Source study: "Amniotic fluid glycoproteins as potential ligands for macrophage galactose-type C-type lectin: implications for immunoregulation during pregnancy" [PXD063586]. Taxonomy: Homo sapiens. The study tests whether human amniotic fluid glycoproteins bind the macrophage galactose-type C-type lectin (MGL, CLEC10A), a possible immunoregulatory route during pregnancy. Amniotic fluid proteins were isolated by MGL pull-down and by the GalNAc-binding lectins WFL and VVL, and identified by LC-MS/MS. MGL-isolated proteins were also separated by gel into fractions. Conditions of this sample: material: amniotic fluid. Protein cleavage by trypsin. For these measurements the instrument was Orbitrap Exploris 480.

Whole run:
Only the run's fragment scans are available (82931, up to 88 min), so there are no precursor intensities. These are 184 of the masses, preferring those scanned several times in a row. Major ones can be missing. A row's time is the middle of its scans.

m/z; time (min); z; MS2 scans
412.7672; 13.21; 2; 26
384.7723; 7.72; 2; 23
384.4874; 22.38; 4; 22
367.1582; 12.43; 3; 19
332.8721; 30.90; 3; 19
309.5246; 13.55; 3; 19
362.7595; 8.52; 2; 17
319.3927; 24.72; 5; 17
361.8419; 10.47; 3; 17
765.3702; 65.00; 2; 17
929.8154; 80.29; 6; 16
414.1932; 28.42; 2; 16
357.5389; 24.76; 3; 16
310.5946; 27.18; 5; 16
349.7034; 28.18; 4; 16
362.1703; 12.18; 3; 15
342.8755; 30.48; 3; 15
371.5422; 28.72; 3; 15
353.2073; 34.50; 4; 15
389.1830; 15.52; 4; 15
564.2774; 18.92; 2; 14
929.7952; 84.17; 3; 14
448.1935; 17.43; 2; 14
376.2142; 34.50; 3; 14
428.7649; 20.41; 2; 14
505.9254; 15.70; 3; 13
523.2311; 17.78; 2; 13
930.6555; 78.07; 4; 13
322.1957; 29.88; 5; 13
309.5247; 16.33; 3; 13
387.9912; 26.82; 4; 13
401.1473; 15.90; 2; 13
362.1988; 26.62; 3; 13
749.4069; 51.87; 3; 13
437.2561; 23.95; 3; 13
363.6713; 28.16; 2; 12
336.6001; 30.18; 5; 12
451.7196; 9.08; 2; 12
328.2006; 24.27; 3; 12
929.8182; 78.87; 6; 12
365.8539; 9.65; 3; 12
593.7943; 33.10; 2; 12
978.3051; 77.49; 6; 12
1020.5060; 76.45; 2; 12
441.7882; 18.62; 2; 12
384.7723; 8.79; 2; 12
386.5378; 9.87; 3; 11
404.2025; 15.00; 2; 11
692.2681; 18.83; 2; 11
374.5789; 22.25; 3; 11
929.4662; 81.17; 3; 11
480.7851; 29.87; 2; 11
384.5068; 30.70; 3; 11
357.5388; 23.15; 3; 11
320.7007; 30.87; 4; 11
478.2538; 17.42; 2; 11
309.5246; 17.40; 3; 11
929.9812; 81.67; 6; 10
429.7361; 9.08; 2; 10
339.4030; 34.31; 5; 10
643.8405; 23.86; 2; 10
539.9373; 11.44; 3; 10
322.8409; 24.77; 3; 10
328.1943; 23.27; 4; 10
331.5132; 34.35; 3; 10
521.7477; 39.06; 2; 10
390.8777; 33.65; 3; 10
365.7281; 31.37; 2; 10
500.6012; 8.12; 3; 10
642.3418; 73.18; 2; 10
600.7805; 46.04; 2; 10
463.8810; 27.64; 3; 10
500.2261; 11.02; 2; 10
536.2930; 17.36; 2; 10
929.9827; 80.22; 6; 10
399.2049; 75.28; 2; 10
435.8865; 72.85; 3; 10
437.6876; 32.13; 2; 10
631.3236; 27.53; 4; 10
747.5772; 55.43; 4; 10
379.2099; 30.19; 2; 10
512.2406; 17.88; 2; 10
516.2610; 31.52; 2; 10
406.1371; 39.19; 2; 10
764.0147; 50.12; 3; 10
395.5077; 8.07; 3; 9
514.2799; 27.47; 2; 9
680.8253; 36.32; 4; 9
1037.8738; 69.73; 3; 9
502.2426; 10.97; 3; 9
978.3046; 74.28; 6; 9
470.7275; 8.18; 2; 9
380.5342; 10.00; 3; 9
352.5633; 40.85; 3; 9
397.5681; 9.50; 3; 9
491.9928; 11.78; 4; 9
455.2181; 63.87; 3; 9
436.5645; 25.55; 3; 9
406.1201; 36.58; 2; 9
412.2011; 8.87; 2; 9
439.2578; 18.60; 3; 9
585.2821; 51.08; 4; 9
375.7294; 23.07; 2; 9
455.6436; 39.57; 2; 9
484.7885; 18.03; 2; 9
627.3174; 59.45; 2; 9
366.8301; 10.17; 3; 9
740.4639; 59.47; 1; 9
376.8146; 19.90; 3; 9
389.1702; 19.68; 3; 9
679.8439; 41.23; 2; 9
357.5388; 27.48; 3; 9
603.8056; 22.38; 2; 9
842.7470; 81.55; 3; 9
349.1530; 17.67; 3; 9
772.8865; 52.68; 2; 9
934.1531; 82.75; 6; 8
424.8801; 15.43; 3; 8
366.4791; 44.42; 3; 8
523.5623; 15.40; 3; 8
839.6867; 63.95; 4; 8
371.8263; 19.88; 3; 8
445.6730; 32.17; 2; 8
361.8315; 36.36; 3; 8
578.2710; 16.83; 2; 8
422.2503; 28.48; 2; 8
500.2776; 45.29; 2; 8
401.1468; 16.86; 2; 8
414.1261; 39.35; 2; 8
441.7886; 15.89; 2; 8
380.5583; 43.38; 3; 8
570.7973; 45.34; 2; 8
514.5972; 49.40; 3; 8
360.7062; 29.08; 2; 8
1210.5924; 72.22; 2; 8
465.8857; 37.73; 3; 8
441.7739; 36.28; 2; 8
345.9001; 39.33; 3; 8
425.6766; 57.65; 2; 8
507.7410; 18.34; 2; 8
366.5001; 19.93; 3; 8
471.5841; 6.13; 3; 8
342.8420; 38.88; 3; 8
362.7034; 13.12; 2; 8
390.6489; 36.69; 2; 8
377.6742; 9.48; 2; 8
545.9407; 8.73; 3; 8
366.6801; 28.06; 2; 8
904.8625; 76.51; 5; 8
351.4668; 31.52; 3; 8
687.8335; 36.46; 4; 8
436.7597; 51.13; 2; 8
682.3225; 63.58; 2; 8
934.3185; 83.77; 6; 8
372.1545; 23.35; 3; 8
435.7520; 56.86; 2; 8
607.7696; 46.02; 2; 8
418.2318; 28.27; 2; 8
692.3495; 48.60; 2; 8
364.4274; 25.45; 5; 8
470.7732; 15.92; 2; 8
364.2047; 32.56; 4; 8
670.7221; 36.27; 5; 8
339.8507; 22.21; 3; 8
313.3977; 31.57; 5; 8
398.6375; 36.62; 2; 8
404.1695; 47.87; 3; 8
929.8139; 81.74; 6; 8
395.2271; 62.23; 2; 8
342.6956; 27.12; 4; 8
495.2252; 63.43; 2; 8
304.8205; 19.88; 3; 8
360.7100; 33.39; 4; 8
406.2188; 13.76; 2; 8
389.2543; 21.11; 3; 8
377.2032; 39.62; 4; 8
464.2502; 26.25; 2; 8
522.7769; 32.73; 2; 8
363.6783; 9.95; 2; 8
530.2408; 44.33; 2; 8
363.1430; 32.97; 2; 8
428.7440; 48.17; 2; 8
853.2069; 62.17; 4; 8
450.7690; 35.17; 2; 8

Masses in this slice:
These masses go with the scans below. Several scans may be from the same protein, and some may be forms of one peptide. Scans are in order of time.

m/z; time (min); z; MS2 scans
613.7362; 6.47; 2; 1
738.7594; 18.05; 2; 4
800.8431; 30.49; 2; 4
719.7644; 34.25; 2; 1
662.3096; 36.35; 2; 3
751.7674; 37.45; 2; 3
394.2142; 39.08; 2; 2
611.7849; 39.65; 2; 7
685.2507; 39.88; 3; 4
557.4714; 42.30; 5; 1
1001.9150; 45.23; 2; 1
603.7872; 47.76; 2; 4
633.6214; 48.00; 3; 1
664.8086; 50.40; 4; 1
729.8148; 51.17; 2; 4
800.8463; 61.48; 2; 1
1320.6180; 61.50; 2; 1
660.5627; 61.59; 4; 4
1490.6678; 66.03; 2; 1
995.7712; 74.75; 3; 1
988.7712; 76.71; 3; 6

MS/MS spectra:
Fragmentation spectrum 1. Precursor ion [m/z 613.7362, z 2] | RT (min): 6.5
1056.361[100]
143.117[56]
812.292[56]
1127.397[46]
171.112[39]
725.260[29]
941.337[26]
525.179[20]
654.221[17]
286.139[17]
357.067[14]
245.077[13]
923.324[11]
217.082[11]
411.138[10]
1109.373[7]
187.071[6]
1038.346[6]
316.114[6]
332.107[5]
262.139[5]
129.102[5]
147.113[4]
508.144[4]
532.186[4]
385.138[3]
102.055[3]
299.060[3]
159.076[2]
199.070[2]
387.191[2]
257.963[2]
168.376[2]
What it could be:
  VADESAENC(mmts)DK: 99%
Source protein: Albumin (ALB, P02768)
Peak assignments: 102.055 [imm(E)]; 129.102 [y1-H2O]; 143.117 [a2]; 147.113 [y1]; 159.076 [internal SA]; 171.112 [b2]; 187.071 [internal AD]; 199.070 [internal ES-H2O]; 217.082 [internal ES]; 245.077 [internal DE]; 262.139 [y2]; 286.139 [b3]; 316.114 [internal ADE]; 332.107 [internal DES]; 411.138 [y3]; 525.179 [y4]; 654.221 [y5]; 725.260 [y6]; 812.292 [y7]; 923.324 [y8-H2O]; 941.337 [y8]; 1038.346 [y9-H2O]; 1056.361 [y9]; 1127.397 [y10]

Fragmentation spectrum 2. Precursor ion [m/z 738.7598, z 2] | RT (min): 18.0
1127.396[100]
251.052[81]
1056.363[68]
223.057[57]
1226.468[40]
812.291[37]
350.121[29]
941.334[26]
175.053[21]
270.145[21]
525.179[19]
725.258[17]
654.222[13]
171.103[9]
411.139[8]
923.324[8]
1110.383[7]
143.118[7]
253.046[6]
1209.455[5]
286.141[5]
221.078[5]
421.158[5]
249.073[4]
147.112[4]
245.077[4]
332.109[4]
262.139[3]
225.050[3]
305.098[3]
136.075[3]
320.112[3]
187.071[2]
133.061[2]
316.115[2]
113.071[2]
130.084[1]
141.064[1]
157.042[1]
Compared with scan 1, the neutral mass is about 250.05 Da heavier. Recurring here: scan 1's y3, y4, y5, y6, y7, y8, y9 and y10. Shifted by that mass: scan 1's b2 to 421.158 (b4 here).
What it could be:
  TC(mmts)VADESAENC(mmts)DK: 99%
Source protein: Albumin (ALB, P02768)
Peak assignments: 130.084 [y1-NH3]; 147.112 [y1]; 187.071 [internal AD]; 221.078 [internal C(mmts)V-CO]; 223.057 [a2]; 245.077 [internal DE]; 249.073 [internal C(mmts)V]; 251.052 [b2]; 262.139 [y2]; 286.141 [internal VAD]; 316.115 [internal ADE]; 320.112 [internal C(mmts)VA]; 332.109 [b3-H2O]; 350.121 [b3]; 411.139 [y3]; 421.158 [b4]; 525.179 [y4]; 654.222 [y5]; 725.258 [y6]; 812.291 [y7]; 923.324 [y8-H2O]; 941.334 [y8]; 1056.363 [y9]; 1127.396 [y10]; 1226.468 [y11]

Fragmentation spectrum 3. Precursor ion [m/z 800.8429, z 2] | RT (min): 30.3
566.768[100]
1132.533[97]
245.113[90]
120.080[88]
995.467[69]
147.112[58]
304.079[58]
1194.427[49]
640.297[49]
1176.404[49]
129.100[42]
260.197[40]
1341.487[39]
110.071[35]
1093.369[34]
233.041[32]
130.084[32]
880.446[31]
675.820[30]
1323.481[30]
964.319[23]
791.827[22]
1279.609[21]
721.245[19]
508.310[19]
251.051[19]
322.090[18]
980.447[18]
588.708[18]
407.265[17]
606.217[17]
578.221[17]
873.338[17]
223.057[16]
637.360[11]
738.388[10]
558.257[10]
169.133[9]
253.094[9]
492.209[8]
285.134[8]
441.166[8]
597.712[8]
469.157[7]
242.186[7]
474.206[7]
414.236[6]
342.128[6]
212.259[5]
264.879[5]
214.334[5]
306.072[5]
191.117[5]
What it could be:
  C(mmts)TAFHDNEETFLK: 99%
Source protein: Albumin (ALB, P02768)
Peak assignments: 110.071 [imm(H)]; 120.080 [imm(F)]; 130.084 [y1-NH3]; 147.112 [y1]; 223.057 [a2]; 233.041 [b2-H2O]; 242.186 [y2-H2O]; 251.051 [b2]; 253.094 [internal HD]; 260.197 [y2]; 285.134 [internal FH]; 304.079 [b3-H2O]; 322.090 [b3]; 407.265 [y3]; 469.157 [b4]; 508.310 [y4]; 558.257 [y9-NH3++]; 566.768 [y9++]; 578.221 [a5]; 588.708 [b10-H2O++]; 597.712 [b10++]; 606.217 [b5]; 637.360 [y5]; 640.297 [y10++]; 675.820 [y11++]; 721.245 [b6]; 791.827 [prec-H2O++]; 880.446 [y7]; 964.319 [b8]; 995.467 [y8]; 1093.369 [b9]; 1132.533 [y9]; 1176.404 [b10-H2O]; 1194.427 [b10]; 1279.609 [y10]; 1323.481 [b11-H2O]; 1341.487 [b11]

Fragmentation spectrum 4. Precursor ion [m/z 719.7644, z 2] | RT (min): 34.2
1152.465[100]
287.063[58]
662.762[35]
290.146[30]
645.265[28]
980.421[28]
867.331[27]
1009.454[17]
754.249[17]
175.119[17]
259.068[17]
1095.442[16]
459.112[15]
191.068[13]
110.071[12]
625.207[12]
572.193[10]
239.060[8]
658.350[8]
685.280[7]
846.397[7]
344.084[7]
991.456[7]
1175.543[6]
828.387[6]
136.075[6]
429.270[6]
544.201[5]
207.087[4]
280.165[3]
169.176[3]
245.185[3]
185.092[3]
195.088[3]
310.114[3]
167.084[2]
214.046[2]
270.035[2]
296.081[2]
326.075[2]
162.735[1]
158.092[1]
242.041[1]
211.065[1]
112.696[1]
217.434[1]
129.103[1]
What it could be:
  C(mmts)HGDLLEC(mmts)ADDR: 99%
Source protein: Albumin (ALB, P02768)
Peak assignments: 110.071 [imm(H)]; 158.092 [y1-NH3]; 175.119 [y1]; 195.088 [internal HG]; 259.068 [a2]; 287.063 [b2]; 290.146 [y2]; 310.114 [internal HGD]; 326.075 [b3-H2O]; 344.084 [b3]; 459.112 [b4]; 544.201 [a5]; 572.193 [b5]; 625.207 [y5]; 645.265 [y11++]; 685.280 [b6]; 754.249 [y6]; 867.331 [y7]; 980.421 [y8]; 1095.442 [y9]; 1152.465 [y10]

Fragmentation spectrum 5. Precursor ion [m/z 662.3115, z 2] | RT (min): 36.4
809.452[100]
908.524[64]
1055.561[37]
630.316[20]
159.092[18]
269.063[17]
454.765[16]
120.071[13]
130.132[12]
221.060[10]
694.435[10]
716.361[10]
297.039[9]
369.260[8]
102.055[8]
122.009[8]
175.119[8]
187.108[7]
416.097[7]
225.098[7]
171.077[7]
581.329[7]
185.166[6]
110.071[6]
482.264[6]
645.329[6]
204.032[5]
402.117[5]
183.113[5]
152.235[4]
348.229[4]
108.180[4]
What it could be:
  LVRPEVDVM(ox)C(mmts)T: 99%
Source protein: Albumin (ALB, P02768)
Peak assignments: 102.055 [y1-H2O]; 185.166 [a2]; 269.063 [y2]; 297.039 [internal M(ox)C(mmts)]; 369.260 [b3]; 416.097 [y3]; 454.765 [b8++]; 630.316 [prec-CH4SO++]; 694.435 [b6]; 809.452 [b7]; 908.524 [b8]; 1055.561 [b9]

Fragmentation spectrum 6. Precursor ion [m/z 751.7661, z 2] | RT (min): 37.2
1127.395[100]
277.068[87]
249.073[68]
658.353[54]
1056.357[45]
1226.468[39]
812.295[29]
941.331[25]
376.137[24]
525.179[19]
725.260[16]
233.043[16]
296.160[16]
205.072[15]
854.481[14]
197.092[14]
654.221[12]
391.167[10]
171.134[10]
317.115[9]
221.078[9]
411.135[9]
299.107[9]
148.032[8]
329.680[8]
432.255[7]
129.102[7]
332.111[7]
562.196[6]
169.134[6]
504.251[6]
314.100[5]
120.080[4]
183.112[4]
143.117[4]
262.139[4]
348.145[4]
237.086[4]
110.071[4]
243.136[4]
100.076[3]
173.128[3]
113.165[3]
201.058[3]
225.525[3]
Compared with scan 2, the neutral mass is about 26.01 Da heavier. Shared peaks include scan 2's y4, y5, y6, y7, y8, y9, y10 and y11. Shifted by that mass: scan 2's b2 to 277.068, b3 to 376.137.
What it could be:
  (+26)-TC(mmts)VADESAENC(mmts)DK: 75%
Source protein: Albumin (ALB, P02768), if the peptide is right
Peak assignments: 100.076 [a1]; 129.102 [y1-H2O]; 249.073 [a2]; 262.139 [y2]; 277.068 [b2]; 348.145 [a3]; 376.137 [b3]; 411.135 [y3]; 525.179 [y4]; 562.196 [b5]; 654.221 [y5]; 725.260 [y6]; 812.295 [y7]; 941.331 [y8]; 1056.357 [y9]; 1127.395 [y10]; 1226.468 [y11]

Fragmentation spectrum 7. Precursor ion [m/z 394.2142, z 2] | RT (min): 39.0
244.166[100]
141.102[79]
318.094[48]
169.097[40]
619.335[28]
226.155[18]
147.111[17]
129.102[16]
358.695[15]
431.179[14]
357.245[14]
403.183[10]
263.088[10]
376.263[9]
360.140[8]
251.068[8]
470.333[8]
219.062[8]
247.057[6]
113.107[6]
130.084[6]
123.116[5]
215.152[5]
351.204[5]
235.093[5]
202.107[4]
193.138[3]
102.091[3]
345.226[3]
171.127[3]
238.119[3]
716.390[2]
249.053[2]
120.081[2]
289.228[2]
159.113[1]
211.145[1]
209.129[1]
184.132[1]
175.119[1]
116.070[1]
What it could be: no confident match

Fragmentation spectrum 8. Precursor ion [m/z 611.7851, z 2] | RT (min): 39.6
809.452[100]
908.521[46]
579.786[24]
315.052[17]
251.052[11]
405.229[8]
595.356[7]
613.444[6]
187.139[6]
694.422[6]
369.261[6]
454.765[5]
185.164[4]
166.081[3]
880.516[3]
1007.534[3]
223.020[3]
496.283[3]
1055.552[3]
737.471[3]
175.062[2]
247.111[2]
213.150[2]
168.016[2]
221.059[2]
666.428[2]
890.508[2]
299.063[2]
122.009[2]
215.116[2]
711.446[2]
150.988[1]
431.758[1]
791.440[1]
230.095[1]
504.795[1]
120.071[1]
Relative to scan 5, this peptide measures about 101.05 Da lighter. Shared peaks include that scan's b3, b6, b7, b8, b8++ and b9. Shifted by that mass: scan 5's y2 to 168.016 (y1 here), y3 to 315.052 (y2 here).
What it could be:
  LVRPEVDVM(ox)C(mmts): 99%
Source protein: Albumin (ALB, P02768)
Peak assignments: 168.016 [y1]; 185.164 [a2]; 247.111 [internal VM(ox)]; 251.052 [y2-CH4SO]; 315.052 [y2]; 369.261 [b3]; 405.229 [b7++]; 454.765 [b8++]; 579.786 [prec-CH4SO++]; 595.356 [b5]; 666.428 [a6]; 694.422 [b6]; 791.440 [b7-H2O]; 809.452 [b7]; 890.508 [b8-H2O]; 908.521 [b8]; 1055.552 [b9]

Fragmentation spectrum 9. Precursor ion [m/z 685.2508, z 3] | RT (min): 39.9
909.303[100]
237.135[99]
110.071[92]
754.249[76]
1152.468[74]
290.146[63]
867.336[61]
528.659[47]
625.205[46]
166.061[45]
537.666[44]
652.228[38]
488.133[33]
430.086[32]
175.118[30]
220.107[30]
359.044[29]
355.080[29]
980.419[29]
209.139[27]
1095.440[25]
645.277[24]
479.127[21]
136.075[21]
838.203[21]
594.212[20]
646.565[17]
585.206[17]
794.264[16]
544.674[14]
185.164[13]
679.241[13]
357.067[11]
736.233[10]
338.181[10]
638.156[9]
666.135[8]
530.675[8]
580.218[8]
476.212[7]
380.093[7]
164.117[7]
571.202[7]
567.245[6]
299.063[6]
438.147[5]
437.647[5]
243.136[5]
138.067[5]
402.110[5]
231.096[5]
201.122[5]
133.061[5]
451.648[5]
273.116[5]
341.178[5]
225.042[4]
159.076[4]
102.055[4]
Compared with scan 4, the neutral mass is about 615.22 Da heavier. Shared peaks include that scan's y2, y5, y6, y7, y8, y9, y10 and y11++.
What it could be:
  VHTEC(mmts)C(mmts)HGDLLEC(mmts)ADDR: 99%
Source protein: Albumin (ALB, P02768)
Peak assignments: 102.055 [imm(E)]; 110.071 [imm(H)]; 175.118 [y1]; 209.139 [a2]; 231.096 [internal TE]; 237.135 [b2]; 243.136 [internal LE]; 273.116 [y2-NH3]; 290.146 [y2]; 338.181 [b3]; 380.093 [internal TEC(mmts)]; 451.648 [b7++]; 476.212 [y4]; 528.659 [b9-H2O++]; 537.666 [b9++]; 585.206 [b10-H2O++]; 594.212 [b10++]; 625.205 [y5]; 645.277 [y11++]; 652.228 [y16+++]; 679.241 [prec-H2O+++]; 736.233 [y6-H2O]; 754.249 [y6]; 794.264 [y13++]; 867.336 [y7]; 909.303 [y15++]; 980.419 [y8]; 1095.440 [y9]; 1152.468 [y10]

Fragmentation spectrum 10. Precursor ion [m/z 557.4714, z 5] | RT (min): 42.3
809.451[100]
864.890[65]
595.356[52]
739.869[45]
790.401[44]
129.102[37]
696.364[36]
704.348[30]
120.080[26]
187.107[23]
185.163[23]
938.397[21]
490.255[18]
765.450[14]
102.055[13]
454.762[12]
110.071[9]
Compared with scan 8, this peptide measures about 1560.76 Da heavier. Recurring here: that scan's b5, b7 and b8++.
What it could be:
  LVRPEVDVM(ox)C(mmts)TAFHDNEETFLKK: 90%
Source protein: Albumin (ALB, P02768)
Peak assignments: 102.055 [imm(E)]; 110.071 [imm(H)]; 120.080 [imm(F)]; 129.102 [y1-H2O]; 185.163 [a2]; 454.762 [b8++]; 595.356 [b5]; 704.348 [y11++]; 739.869 [y12++]; 765.450 [y6]; 809.451 [b7]; 864.890 [y14++]; 938.397 [y15++]

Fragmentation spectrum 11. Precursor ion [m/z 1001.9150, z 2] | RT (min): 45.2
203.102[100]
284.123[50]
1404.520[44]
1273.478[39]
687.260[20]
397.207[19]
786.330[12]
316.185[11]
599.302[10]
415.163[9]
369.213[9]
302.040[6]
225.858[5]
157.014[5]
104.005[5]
What it could be:
  SHC(mmts)IAEVENDEMPADLPS: 90%
Source protein: Albumin (ALB, P02768)
Peak assignments: 203.102 [y2]; 284.123 [internal PAD]; 316.185 [y3]; 397.207 [internal PADL]; 415.163 [internal MPAD]; 599.302 [y6]; 687.260 [b6]; 786.330 [b7]; 1273.478 [b11]; 1404.520 [b12]

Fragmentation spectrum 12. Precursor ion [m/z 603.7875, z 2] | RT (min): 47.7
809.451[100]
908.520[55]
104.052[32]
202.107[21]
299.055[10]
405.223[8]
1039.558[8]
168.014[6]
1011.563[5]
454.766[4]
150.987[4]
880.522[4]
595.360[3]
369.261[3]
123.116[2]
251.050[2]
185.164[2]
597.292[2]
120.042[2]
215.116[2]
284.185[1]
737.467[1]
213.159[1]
Compared with scan 8, the neutral mass is about 16.00 Da lighter. The peaks in common include scan 8's b3, b5, b7, b8, b8++ and y1. Moved by the same mass: scan 8's b9 to 1039.558, y2 to 299.055.
What it could be:
  LVRPEVDVMC(mmts): 99%
Source protein: Albumin (ALB, P02768)
Peak assignments: 104.052 [imm(M)]; 168.014 [y1]; 185.164 [a2]; 213.159 [b2]; 299.055 [y2]; 369.261 [b3]; 454.766 [b8++]; 595.360 [b5]; 809.451 [b7]; 880.522 [a8]; 908.520 [b8]; 1011.563 [a9]; 1039.558 [b9]

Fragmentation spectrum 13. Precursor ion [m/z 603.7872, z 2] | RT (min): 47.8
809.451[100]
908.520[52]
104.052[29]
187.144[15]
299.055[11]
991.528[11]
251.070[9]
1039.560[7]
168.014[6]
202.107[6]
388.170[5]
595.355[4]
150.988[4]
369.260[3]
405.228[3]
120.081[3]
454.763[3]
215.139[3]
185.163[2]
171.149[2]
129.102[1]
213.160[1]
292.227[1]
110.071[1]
The same precursor as scan 12 and at about the same time. Recurring here: that scan's b3, b5, b7, b8, b8++, b9, y1 and y2.
What it could be:
  LVRPEVDVMC(mmts): 99%
Source protein: Albumin (ALB, P02768)
Peak assignments: 104.052 [imm(M)]; 168.014 [y1]; 185.163 [a2]; 213.160 [b2]; 299.055 [y2]; 369.260 [b3]; 405.228 [b7++]; 454.763 [b8++]; 595.355 [b5]; 809.451 [b7]; 908.520 [b8]; 1039.560 [b9]

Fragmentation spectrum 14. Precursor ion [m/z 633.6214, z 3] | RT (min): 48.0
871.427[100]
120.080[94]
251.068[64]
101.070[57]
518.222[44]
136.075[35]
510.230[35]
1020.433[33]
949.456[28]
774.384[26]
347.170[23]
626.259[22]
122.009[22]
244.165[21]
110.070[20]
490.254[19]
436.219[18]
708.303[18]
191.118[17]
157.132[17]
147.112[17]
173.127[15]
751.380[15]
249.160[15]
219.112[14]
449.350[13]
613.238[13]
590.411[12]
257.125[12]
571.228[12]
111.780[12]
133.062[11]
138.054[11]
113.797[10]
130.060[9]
What it could be:
  FAQYLQQC(mmts)PFEDHVK: 99%
Source protein: Albumin (ALB, P02768)
Peak assignments: 101.070 [imm(Q)]; 110.070 [imm(H)]; 120.080 [imm(F)]; 136.075 [imm(Y)]; 147.112 [y1]; 191.118 [a2]; 219.112 [b2]; 257.125 [internal QQ]; 347.170 [b3]; 436.219 [y7++]; 510.230 [b4]; 626.259 [internal PFEDH]; 751.380 [b6]; 774.384 [y6]; 871.427 [y7]; 1020.433 [y8]

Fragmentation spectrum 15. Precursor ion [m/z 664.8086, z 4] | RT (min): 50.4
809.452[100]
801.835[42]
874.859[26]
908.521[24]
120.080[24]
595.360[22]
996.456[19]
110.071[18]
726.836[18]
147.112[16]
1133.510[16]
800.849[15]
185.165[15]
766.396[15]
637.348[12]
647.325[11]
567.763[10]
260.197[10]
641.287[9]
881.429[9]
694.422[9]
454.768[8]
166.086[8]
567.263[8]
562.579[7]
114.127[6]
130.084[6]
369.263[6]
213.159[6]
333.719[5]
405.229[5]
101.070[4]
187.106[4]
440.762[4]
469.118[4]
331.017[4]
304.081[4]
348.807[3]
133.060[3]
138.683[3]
Relative to scan 10, this peptide measures about 127.12 Da lighter. Recurring here: scan 10's b5, b7 and b8++. Moved by the same mass, divided by the ion's charge: that scan's y15++ to 874.859 (y14++ here).
What it could be:
  LVRPEVDVM(ox)C(mmts)TAFHDN(deam)EETFLK: 99%
Source protein: Albumin (ALB, P02768)
Peak assignments: 110.071 [imm(H)]; 120.080 [imm(F)]; 130.084 [y1-NH3]; 147.112 [y1]; 185.165 [a2]; 213.159 [b2]; 260.197 [y2]; 369.263 [b3]; 405.229 [b7++]; 454.768 [b8++]; 567.263 [y9++]; 567.763 [y9++ M+1]; 595.360 [b5]; 637.348 [y5]; 694.422 [b6]; 726.836 [y12++]; 766.396 [y6]; 809.452 [b7]; 874.859 [y14++]; 881.429 [y7]; 908.521 [b8]; 996.456 [y8]; 1133.510 [y9]

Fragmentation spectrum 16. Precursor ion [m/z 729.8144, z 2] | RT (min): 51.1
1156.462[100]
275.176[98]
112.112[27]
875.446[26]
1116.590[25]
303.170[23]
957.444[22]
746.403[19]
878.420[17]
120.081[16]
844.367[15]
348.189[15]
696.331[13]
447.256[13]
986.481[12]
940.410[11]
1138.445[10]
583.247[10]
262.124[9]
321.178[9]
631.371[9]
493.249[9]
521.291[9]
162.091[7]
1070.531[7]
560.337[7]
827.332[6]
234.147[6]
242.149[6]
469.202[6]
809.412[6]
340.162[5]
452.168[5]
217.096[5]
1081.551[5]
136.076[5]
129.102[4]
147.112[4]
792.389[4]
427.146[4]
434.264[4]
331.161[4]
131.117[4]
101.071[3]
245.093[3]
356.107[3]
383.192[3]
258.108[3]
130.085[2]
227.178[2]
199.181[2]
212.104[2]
What it could be:
  (+26)-YIC(mmts)ENQDSISSK: 85%
Source protein: Albumin (ALB, P02768)
Peak assignments: 101.071 [imm(Q)]; 129.102 [y1-H2O]; 130.085 [y1-NH3]; 136.076 [imm(Y)]; 147.112 [y1]; 162.091 [a1]; 234.147 [y2]; 275.176 [a2]; 303.170 [b2]; 321.178 [y3]; 434.264 [y4]; 452.168 [b3]; 521.291 [y5]; 878.420 [y8]; 1138.445 [b9]; 1156.462 [y10]

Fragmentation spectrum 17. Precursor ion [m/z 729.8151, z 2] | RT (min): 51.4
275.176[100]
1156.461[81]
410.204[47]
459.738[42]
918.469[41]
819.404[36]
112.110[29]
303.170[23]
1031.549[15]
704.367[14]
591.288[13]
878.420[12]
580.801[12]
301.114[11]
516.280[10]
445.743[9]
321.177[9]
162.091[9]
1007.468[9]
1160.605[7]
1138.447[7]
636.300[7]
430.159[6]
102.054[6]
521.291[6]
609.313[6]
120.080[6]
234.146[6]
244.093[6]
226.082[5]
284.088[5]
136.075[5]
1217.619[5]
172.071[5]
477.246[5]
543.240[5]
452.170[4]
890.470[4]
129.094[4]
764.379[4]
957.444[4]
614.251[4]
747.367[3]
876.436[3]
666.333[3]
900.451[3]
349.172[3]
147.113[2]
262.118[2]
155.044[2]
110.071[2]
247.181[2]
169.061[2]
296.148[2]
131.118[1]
The same precursor as scan 16 and at about the same time. Shared peaks include scan 16's b3, b9, y1, y2, y3, y5, y8 and y10.
What it could be:
  (+26)-YIC(mmts)ENQDSISSK: 85%
Source protein: Albumin (ALB, P02768)
Peak assignments: 102.054 [imm(E)]; 136.075 [imm(Y)]; 147.113 [y1]; 162.091 [a1]; 226.082 [internal EN-H2O]; 234.146 [y2]; 244.093 [internal EN]; 275.176 [a2]; 303.170 [b2]; 321.177 [y3]; 452.170 [b3]; 521.291 [y5]; 764.379 [y7]; 878.420 [y8]; 1007.468 [y9]; 1138.447 [b9]; 1156.461 [y10]

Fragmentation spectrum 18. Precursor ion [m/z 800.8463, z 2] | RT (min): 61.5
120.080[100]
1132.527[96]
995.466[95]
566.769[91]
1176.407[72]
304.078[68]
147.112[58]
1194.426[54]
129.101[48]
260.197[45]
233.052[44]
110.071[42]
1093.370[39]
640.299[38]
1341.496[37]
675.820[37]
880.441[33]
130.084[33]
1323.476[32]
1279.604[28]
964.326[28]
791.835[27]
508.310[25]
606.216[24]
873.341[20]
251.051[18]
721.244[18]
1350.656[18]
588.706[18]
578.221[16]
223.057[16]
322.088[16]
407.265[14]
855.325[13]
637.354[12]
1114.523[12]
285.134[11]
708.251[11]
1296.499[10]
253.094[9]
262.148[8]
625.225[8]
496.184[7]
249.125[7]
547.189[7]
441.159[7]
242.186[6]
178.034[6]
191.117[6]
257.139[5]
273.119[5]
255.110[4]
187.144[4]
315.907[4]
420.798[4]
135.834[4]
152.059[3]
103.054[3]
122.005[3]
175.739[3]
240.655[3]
The same precursor as scan 3, but 31 min later. The peaks in common include scan 3's y5, y7, y8, y9, y9++, y10, y10++ and y11++.
What it could be:
  C(mmts)TAFHDNEETFLK: 99%
Source protein: Albumin (ALB, P02768)
Peak assignments: 110.071 [imm(H)]; 120.080 [imm(F)]; 129.101 [y1-H2O]; 130.084 [y1-NH3]; 147.112 [y1]; 223.057 [a2]; 242.186 [y2-H2O]; 249.125 [internal TF]; 251.051 [b2]; 253.094 [internal HD]; 257.139 [internal FH-CO]; 260.197 [y2]; 285.134 [internal FH]; 304.078 [b3-H2O]; 322.088 [b3]; 407.265 [y3]; 508.310 [y4]; 547.189 [b9++]; 566.769 [y9++]; 578.221 [a5]; 588.706 [b10-H2O++]; 606.216 [b5]; 637.354 [y5]; 640.299 [y10++]; 675.820 [y11++]; 721.244 [b6]; 791.835 [prec-H2O++]; 880.441 [y7]; 964.326 [b8]; 995.466 [y8]; 1093.370 [b9]; 1114.523 [y9-H2O]; 1132.527 [y9]; 1176.407 [b10-H2O]; 1194.426 [b10]; 1279.604 [y10]; 1323.476 [b11-H2O]; 1341.496 [b11]

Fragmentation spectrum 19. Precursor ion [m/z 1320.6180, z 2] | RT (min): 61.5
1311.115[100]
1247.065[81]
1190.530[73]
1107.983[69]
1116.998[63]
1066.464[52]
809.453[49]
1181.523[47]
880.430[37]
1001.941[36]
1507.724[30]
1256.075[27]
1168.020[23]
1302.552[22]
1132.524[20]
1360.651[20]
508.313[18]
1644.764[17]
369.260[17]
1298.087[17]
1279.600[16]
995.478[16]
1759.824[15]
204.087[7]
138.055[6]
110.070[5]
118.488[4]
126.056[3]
What it could be:
  LVRPEVDVMC(mmts)TAFHDNEETFLK isolated at M+1: 99%
Source protein: Albumin (ALB, P02768)
Peak assignments: 110.070 [imm(H)]; 369.260 [b3]; 508.313 [y4]; 809.453 [b7]; 880.430 [y7]; 995.478 [y8]; 1001.941 [b17++]; 1066.464 [b18++]; 1107.983 [b19-H2O++]; 1116.998 [b19++]; 1132.524 [y9]; 1181.523 [b20-H2O++]; 1190.530 [b20++]; 1247.065 [b21++]; 1279.600 [y10]; 1311.115 [prec-H2O++]; 1360.651 [b12]; 1507.724 [b13]; 1644.764 [b14]; 1759.824 [b15]

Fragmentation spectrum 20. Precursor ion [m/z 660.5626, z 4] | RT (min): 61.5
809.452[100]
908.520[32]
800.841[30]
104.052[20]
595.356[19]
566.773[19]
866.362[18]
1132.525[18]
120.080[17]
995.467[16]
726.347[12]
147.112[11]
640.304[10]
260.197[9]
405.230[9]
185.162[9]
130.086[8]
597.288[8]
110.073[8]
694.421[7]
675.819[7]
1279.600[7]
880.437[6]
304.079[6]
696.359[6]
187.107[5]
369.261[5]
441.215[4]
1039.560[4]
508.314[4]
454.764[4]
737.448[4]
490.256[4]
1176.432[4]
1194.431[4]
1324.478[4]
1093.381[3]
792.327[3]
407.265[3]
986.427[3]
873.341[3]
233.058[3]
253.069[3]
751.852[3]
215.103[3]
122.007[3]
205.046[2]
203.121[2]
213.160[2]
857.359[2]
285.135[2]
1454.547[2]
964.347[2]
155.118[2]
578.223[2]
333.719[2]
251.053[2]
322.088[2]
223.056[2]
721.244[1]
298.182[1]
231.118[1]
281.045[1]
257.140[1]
Relative to scan 18, this peptide measures about 1038.54 Da heavier. Shared peaks include that scan's y3, y4, y7, y8, y9, y10, y10++ and y11++.
What it could be:
  LVRPEVDVMC(mmts)TAFHDNEETFLK: 99%
Source protein: Albumin (ALB, P02768)
Peak assignments: 104.052 [imm(M)]; 110.073 [imm(H)]; 120.080 [imm(F)]; 130.086 [y1-NH3]; 147.112 [y1]; 185.162 [a2]; 187.107 [internal VD-CO]; 203.121 [internal VM-CO]; 213.160 [b2]; 215.103 [internal VD]; 223.056 [internal C(mmts)T-CO]; 231.118 [internal VM]; 251.053 [internal C(mmts)T]; 257.140 [internal FH-CO]; 260.197 [y2]; 281.045 [internal MC(mmts)]; 285.135 [internal FH]; 298.182 [b5++]; 304.079 [internal C(mmts)TA-H2O]; 322.088 [internal C(mmts)TA]; 369.261 [b3]; 405.230 [b7++]; 407.265 [y3]; 454.764 [b8++]; 508.314 [y4]; 595.356 [b5]; 640.304 [y10++]; 675.819 [y11++]; 694.421 [b6]; 726.347 [y12++]; 792.327 [y13-NH3++]; 800.841 [y13++]; 809.452 [b7]; 857.359 [y14-H2O++]; 866.362 [y14++]; 880.437 [y7]; 908.520 [b8]; 995.467 [y8]; 1039.560 [b9]; 1132.525 [y9]; 1279.600 [y10]

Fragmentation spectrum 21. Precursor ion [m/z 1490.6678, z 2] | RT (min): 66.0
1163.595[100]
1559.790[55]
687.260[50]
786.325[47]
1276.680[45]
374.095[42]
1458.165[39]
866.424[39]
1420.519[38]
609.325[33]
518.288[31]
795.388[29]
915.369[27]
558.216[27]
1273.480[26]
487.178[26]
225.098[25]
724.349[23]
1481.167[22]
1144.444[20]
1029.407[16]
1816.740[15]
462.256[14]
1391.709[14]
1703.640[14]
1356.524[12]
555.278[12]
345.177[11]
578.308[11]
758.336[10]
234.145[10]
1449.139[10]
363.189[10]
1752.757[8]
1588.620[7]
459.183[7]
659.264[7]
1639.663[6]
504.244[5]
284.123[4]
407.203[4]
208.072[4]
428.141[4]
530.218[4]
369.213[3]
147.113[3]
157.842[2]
What it could be:
  SHC(mmts)IAEVENDEM(ox)PADLPSLAADFVESK isolated at M+1: 90%
Source protein: Albumin (ALB, P02768)
Peak assignments: 147.113 [y1]; 225.098 [b2]; 234.145 [y2]; 284.123 [internal PAD]; 345.177 [y3-H2O]; 363.189 [y3]; 369.213 [internal PSLA]; 374.095 [b3]; 459.183 [a4]; 462.256 [y4]; 487.178 [b4]; 530.218 [a5]; 555.278 [internal PSLAAD]; 558.216 [b5]; 609.325 [y5]; 659.264 [a6]; 687.260 [b6]; 724.349 [y6]; 758.336 [a7]; 786.325 [b7]; 795.388 [y7]; 866.424 [y8]; 915.369 [b8]; 1029.407 [b9]; 1144.444 [b10]; 1163.595 [y11]; 1273.480 [b11]; 1276.680 [y12]; 1356.524 [b12-CH4SO]; 1391.709 [y13]; 1420.519 [b12]; 1458.165 [prec-CH4SO++]; 1481.167 [prec-H2O++]; 1559.790 [y15]; 1588.620 [b14]; 1703.640 [b15]

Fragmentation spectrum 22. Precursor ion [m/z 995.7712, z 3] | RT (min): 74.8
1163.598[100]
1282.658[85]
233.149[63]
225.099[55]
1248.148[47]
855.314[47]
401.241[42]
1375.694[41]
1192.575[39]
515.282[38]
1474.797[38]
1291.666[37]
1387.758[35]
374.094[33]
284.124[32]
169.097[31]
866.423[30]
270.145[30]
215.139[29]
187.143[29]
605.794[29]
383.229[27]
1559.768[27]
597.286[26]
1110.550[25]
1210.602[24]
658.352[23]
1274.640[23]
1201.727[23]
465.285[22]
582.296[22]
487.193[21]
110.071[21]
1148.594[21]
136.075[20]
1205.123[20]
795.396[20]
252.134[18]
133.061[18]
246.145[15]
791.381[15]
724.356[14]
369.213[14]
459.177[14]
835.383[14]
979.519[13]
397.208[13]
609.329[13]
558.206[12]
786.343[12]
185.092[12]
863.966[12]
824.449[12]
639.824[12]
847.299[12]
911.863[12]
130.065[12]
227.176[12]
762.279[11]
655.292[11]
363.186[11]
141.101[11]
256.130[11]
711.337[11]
What it could be:
  SHC(mmts)IAEVENDEMPADLPSLAADFVESK + a sodium ion in place of a proton (+21.982 Da) (site open): 90%
Source protein: Albumin (ALB, P02768)
Peak assignments: 110.071 [imm(H)]; 225.099 [b2]; 284.124 [internal PAD]; 363.186 [y3]; 369.213 [internal PSLA]; 374.094 [b3]; 397.208 [internal PADL]; 558.206 [b5]; 582.296 [y11++]; 609.329 [y5]; 724.356 [y6]; 762.279 [b13++]; 786.343 [b7]; 795.396 [y7]; 855.314 [b15++]; 866.423 [y8]; 911.863 [b16++]; 979.519 [y9]; 1163.598 [y11]; 1559.768 [y15]

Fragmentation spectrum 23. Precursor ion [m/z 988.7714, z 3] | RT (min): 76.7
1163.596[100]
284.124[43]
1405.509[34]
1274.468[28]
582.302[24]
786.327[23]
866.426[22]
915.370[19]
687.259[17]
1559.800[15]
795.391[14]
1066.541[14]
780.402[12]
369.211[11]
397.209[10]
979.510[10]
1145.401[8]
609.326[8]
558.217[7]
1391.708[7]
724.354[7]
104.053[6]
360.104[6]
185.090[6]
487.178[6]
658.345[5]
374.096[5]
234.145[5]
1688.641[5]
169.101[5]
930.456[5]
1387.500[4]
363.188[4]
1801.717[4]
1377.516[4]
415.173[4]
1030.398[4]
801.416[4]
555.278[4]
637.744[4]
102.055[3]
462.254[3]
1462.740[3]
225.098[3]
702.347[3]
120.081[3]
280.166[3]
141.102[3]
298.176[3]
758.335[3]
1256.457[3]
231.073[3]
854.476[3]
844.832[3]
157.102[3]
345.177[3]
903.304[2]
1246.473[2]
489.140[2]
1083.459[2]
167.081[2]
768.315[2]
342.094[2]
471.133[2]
Relative to scan 22, this peptide measures about 21.00 Da lighter. Shared peaks include that scan's y5, y6, y7, y8, y9, y11, y11++ and y15.
What it could be:
  SHC(mmts)IAEVEN(deam)DEMPADLPSLAADFVESK: 99%
Source protein: Albumin (ALB, P02768)
Peak assignments: 102.055 [imm(E)]; 104.053 [imm(M)]; 120.081 [imm(F)]; 225.098 [b2]; 234.145 [y2]; 280.166 [internal LPS-H2O]; 284.124 [internal PAD]; 298.176 [internal LPS]; 342.094 [internal EN(deam)D-H2O]; 345.177 [y3-H2O]; 360.104 [internal EN(deam)D]; 363.188 [y3]; 369.211 [internal PSLA]; 374.096 [b3]; 397.209 [internal PADL]; 462.254 [y4]; 487.178 [b4]; 555.278 [internal PSLAAD]; 558.217 [b5]; 582.302 [y11++]; 609.326 [y5]; 637.744 [b11++]; 687.259 [b6]; 724.354 [y6]; 758.335 [a7]; 768.315 [b7-H2O]; 780.402 [y15++]; 786.327 [b7]; 795.391 [y7]; 866.426 [y8]; 915.370 [b8]; 979.510 [y9]; 1030.398 [b9]; 1066.541 [y10]; 1163.596 [y11]; 1246.473 [a11]; 1256.457 [b11-H2O]; 1274.468 [b11]; 1377.516 [a12]; 1387.500 [b12-H2O]; 1391.708 [y13]; 1405.509 [b12]; 1462.740 [y14]; 1559.800 [y15]; 1688.641 [b15]; 1801.717 [b16]

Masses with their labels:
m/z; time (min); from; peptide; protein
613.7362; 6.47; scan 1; VADESAENC(mmts)DK; ALB
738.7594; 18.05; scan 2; TC(mmts)VADESAENC(mmts)DK; ALB
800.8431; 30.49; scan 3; C(mmts)TAFHDNEETFLK; ALB
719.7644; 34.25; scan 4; C(mmts)HGDLLEC(mmts)ADDR; ALB
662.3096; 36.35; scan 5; LVRPEVDVM(ox)C(mmts)T; ALB
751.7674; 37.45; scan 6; (+26)-TC(mmts)VADESAENC(mmts)DK (uncertain); ALB, if the peptide is right
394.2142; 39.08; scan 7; no label; -
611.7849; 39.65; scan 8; LVRPEVDVM(ox)C(mmts); ALB
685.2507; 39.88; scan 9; VHTEC(mmts)C(mmts)HGDLLEC(mmts)ADDR; ALB
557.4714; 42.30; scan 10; LVRPEVDVM(ox)C(mmts)TAFHDNEETFLKK; ALB
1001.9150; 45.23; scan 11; SHC(mmts)IAEVENDEMPADLPS; ALB
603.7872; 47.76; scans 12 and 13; LVRPEVDVMC(mmts); ALB
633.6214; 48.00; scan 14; FAQYLQQC(mmts)PFEDHVK; ALB
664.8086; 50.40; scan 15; LVRPEVDVM(ox)C(mmts)TAFHDN(deam)EETFLK; ALB
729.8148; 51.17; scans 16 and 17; (+26)-YIC(mmts)ENQDSISSK; ALB
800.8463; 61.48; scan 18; C(mmts)TAFHDNEETFLK; ALB
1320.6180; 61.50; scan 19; LVRPEVDVMC(mmts)TAFHDNEETFLK isolated at M+1; ALB
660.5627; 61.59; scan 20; LVRPEVDVMC(mmts)TAFHDNEETFLK; ALB
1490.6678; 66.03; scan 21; SHC(mmts)IAEVENDEM(ox)PADLPSLAADFVESK isolated at M+1; ALB
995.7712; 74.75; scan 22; SHC(mmts)IAEVENDEMPADLPSLAADFVESK plus a sodium ion in place of a proton (+21.982 Da), site not determined; ALB
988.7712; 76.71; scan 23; SHC(mmts)IAEVEN(deam)DEMPADLPSLAADFVESK; ALB

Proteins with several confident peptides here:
- Scans 1, 2, 3, 4, 5, 8, 9, 10, 11, 12, 13, 14, 15, 16, 17, 18, 19, 20, 21, 22 and 23: 13 peptides of Albumin (ALB, P02768). These scans cover residues 51-65, 76-88, 139-161, 265-281, 287-298 and 311-337 of its 609 residues. Scan 6 may belong here too.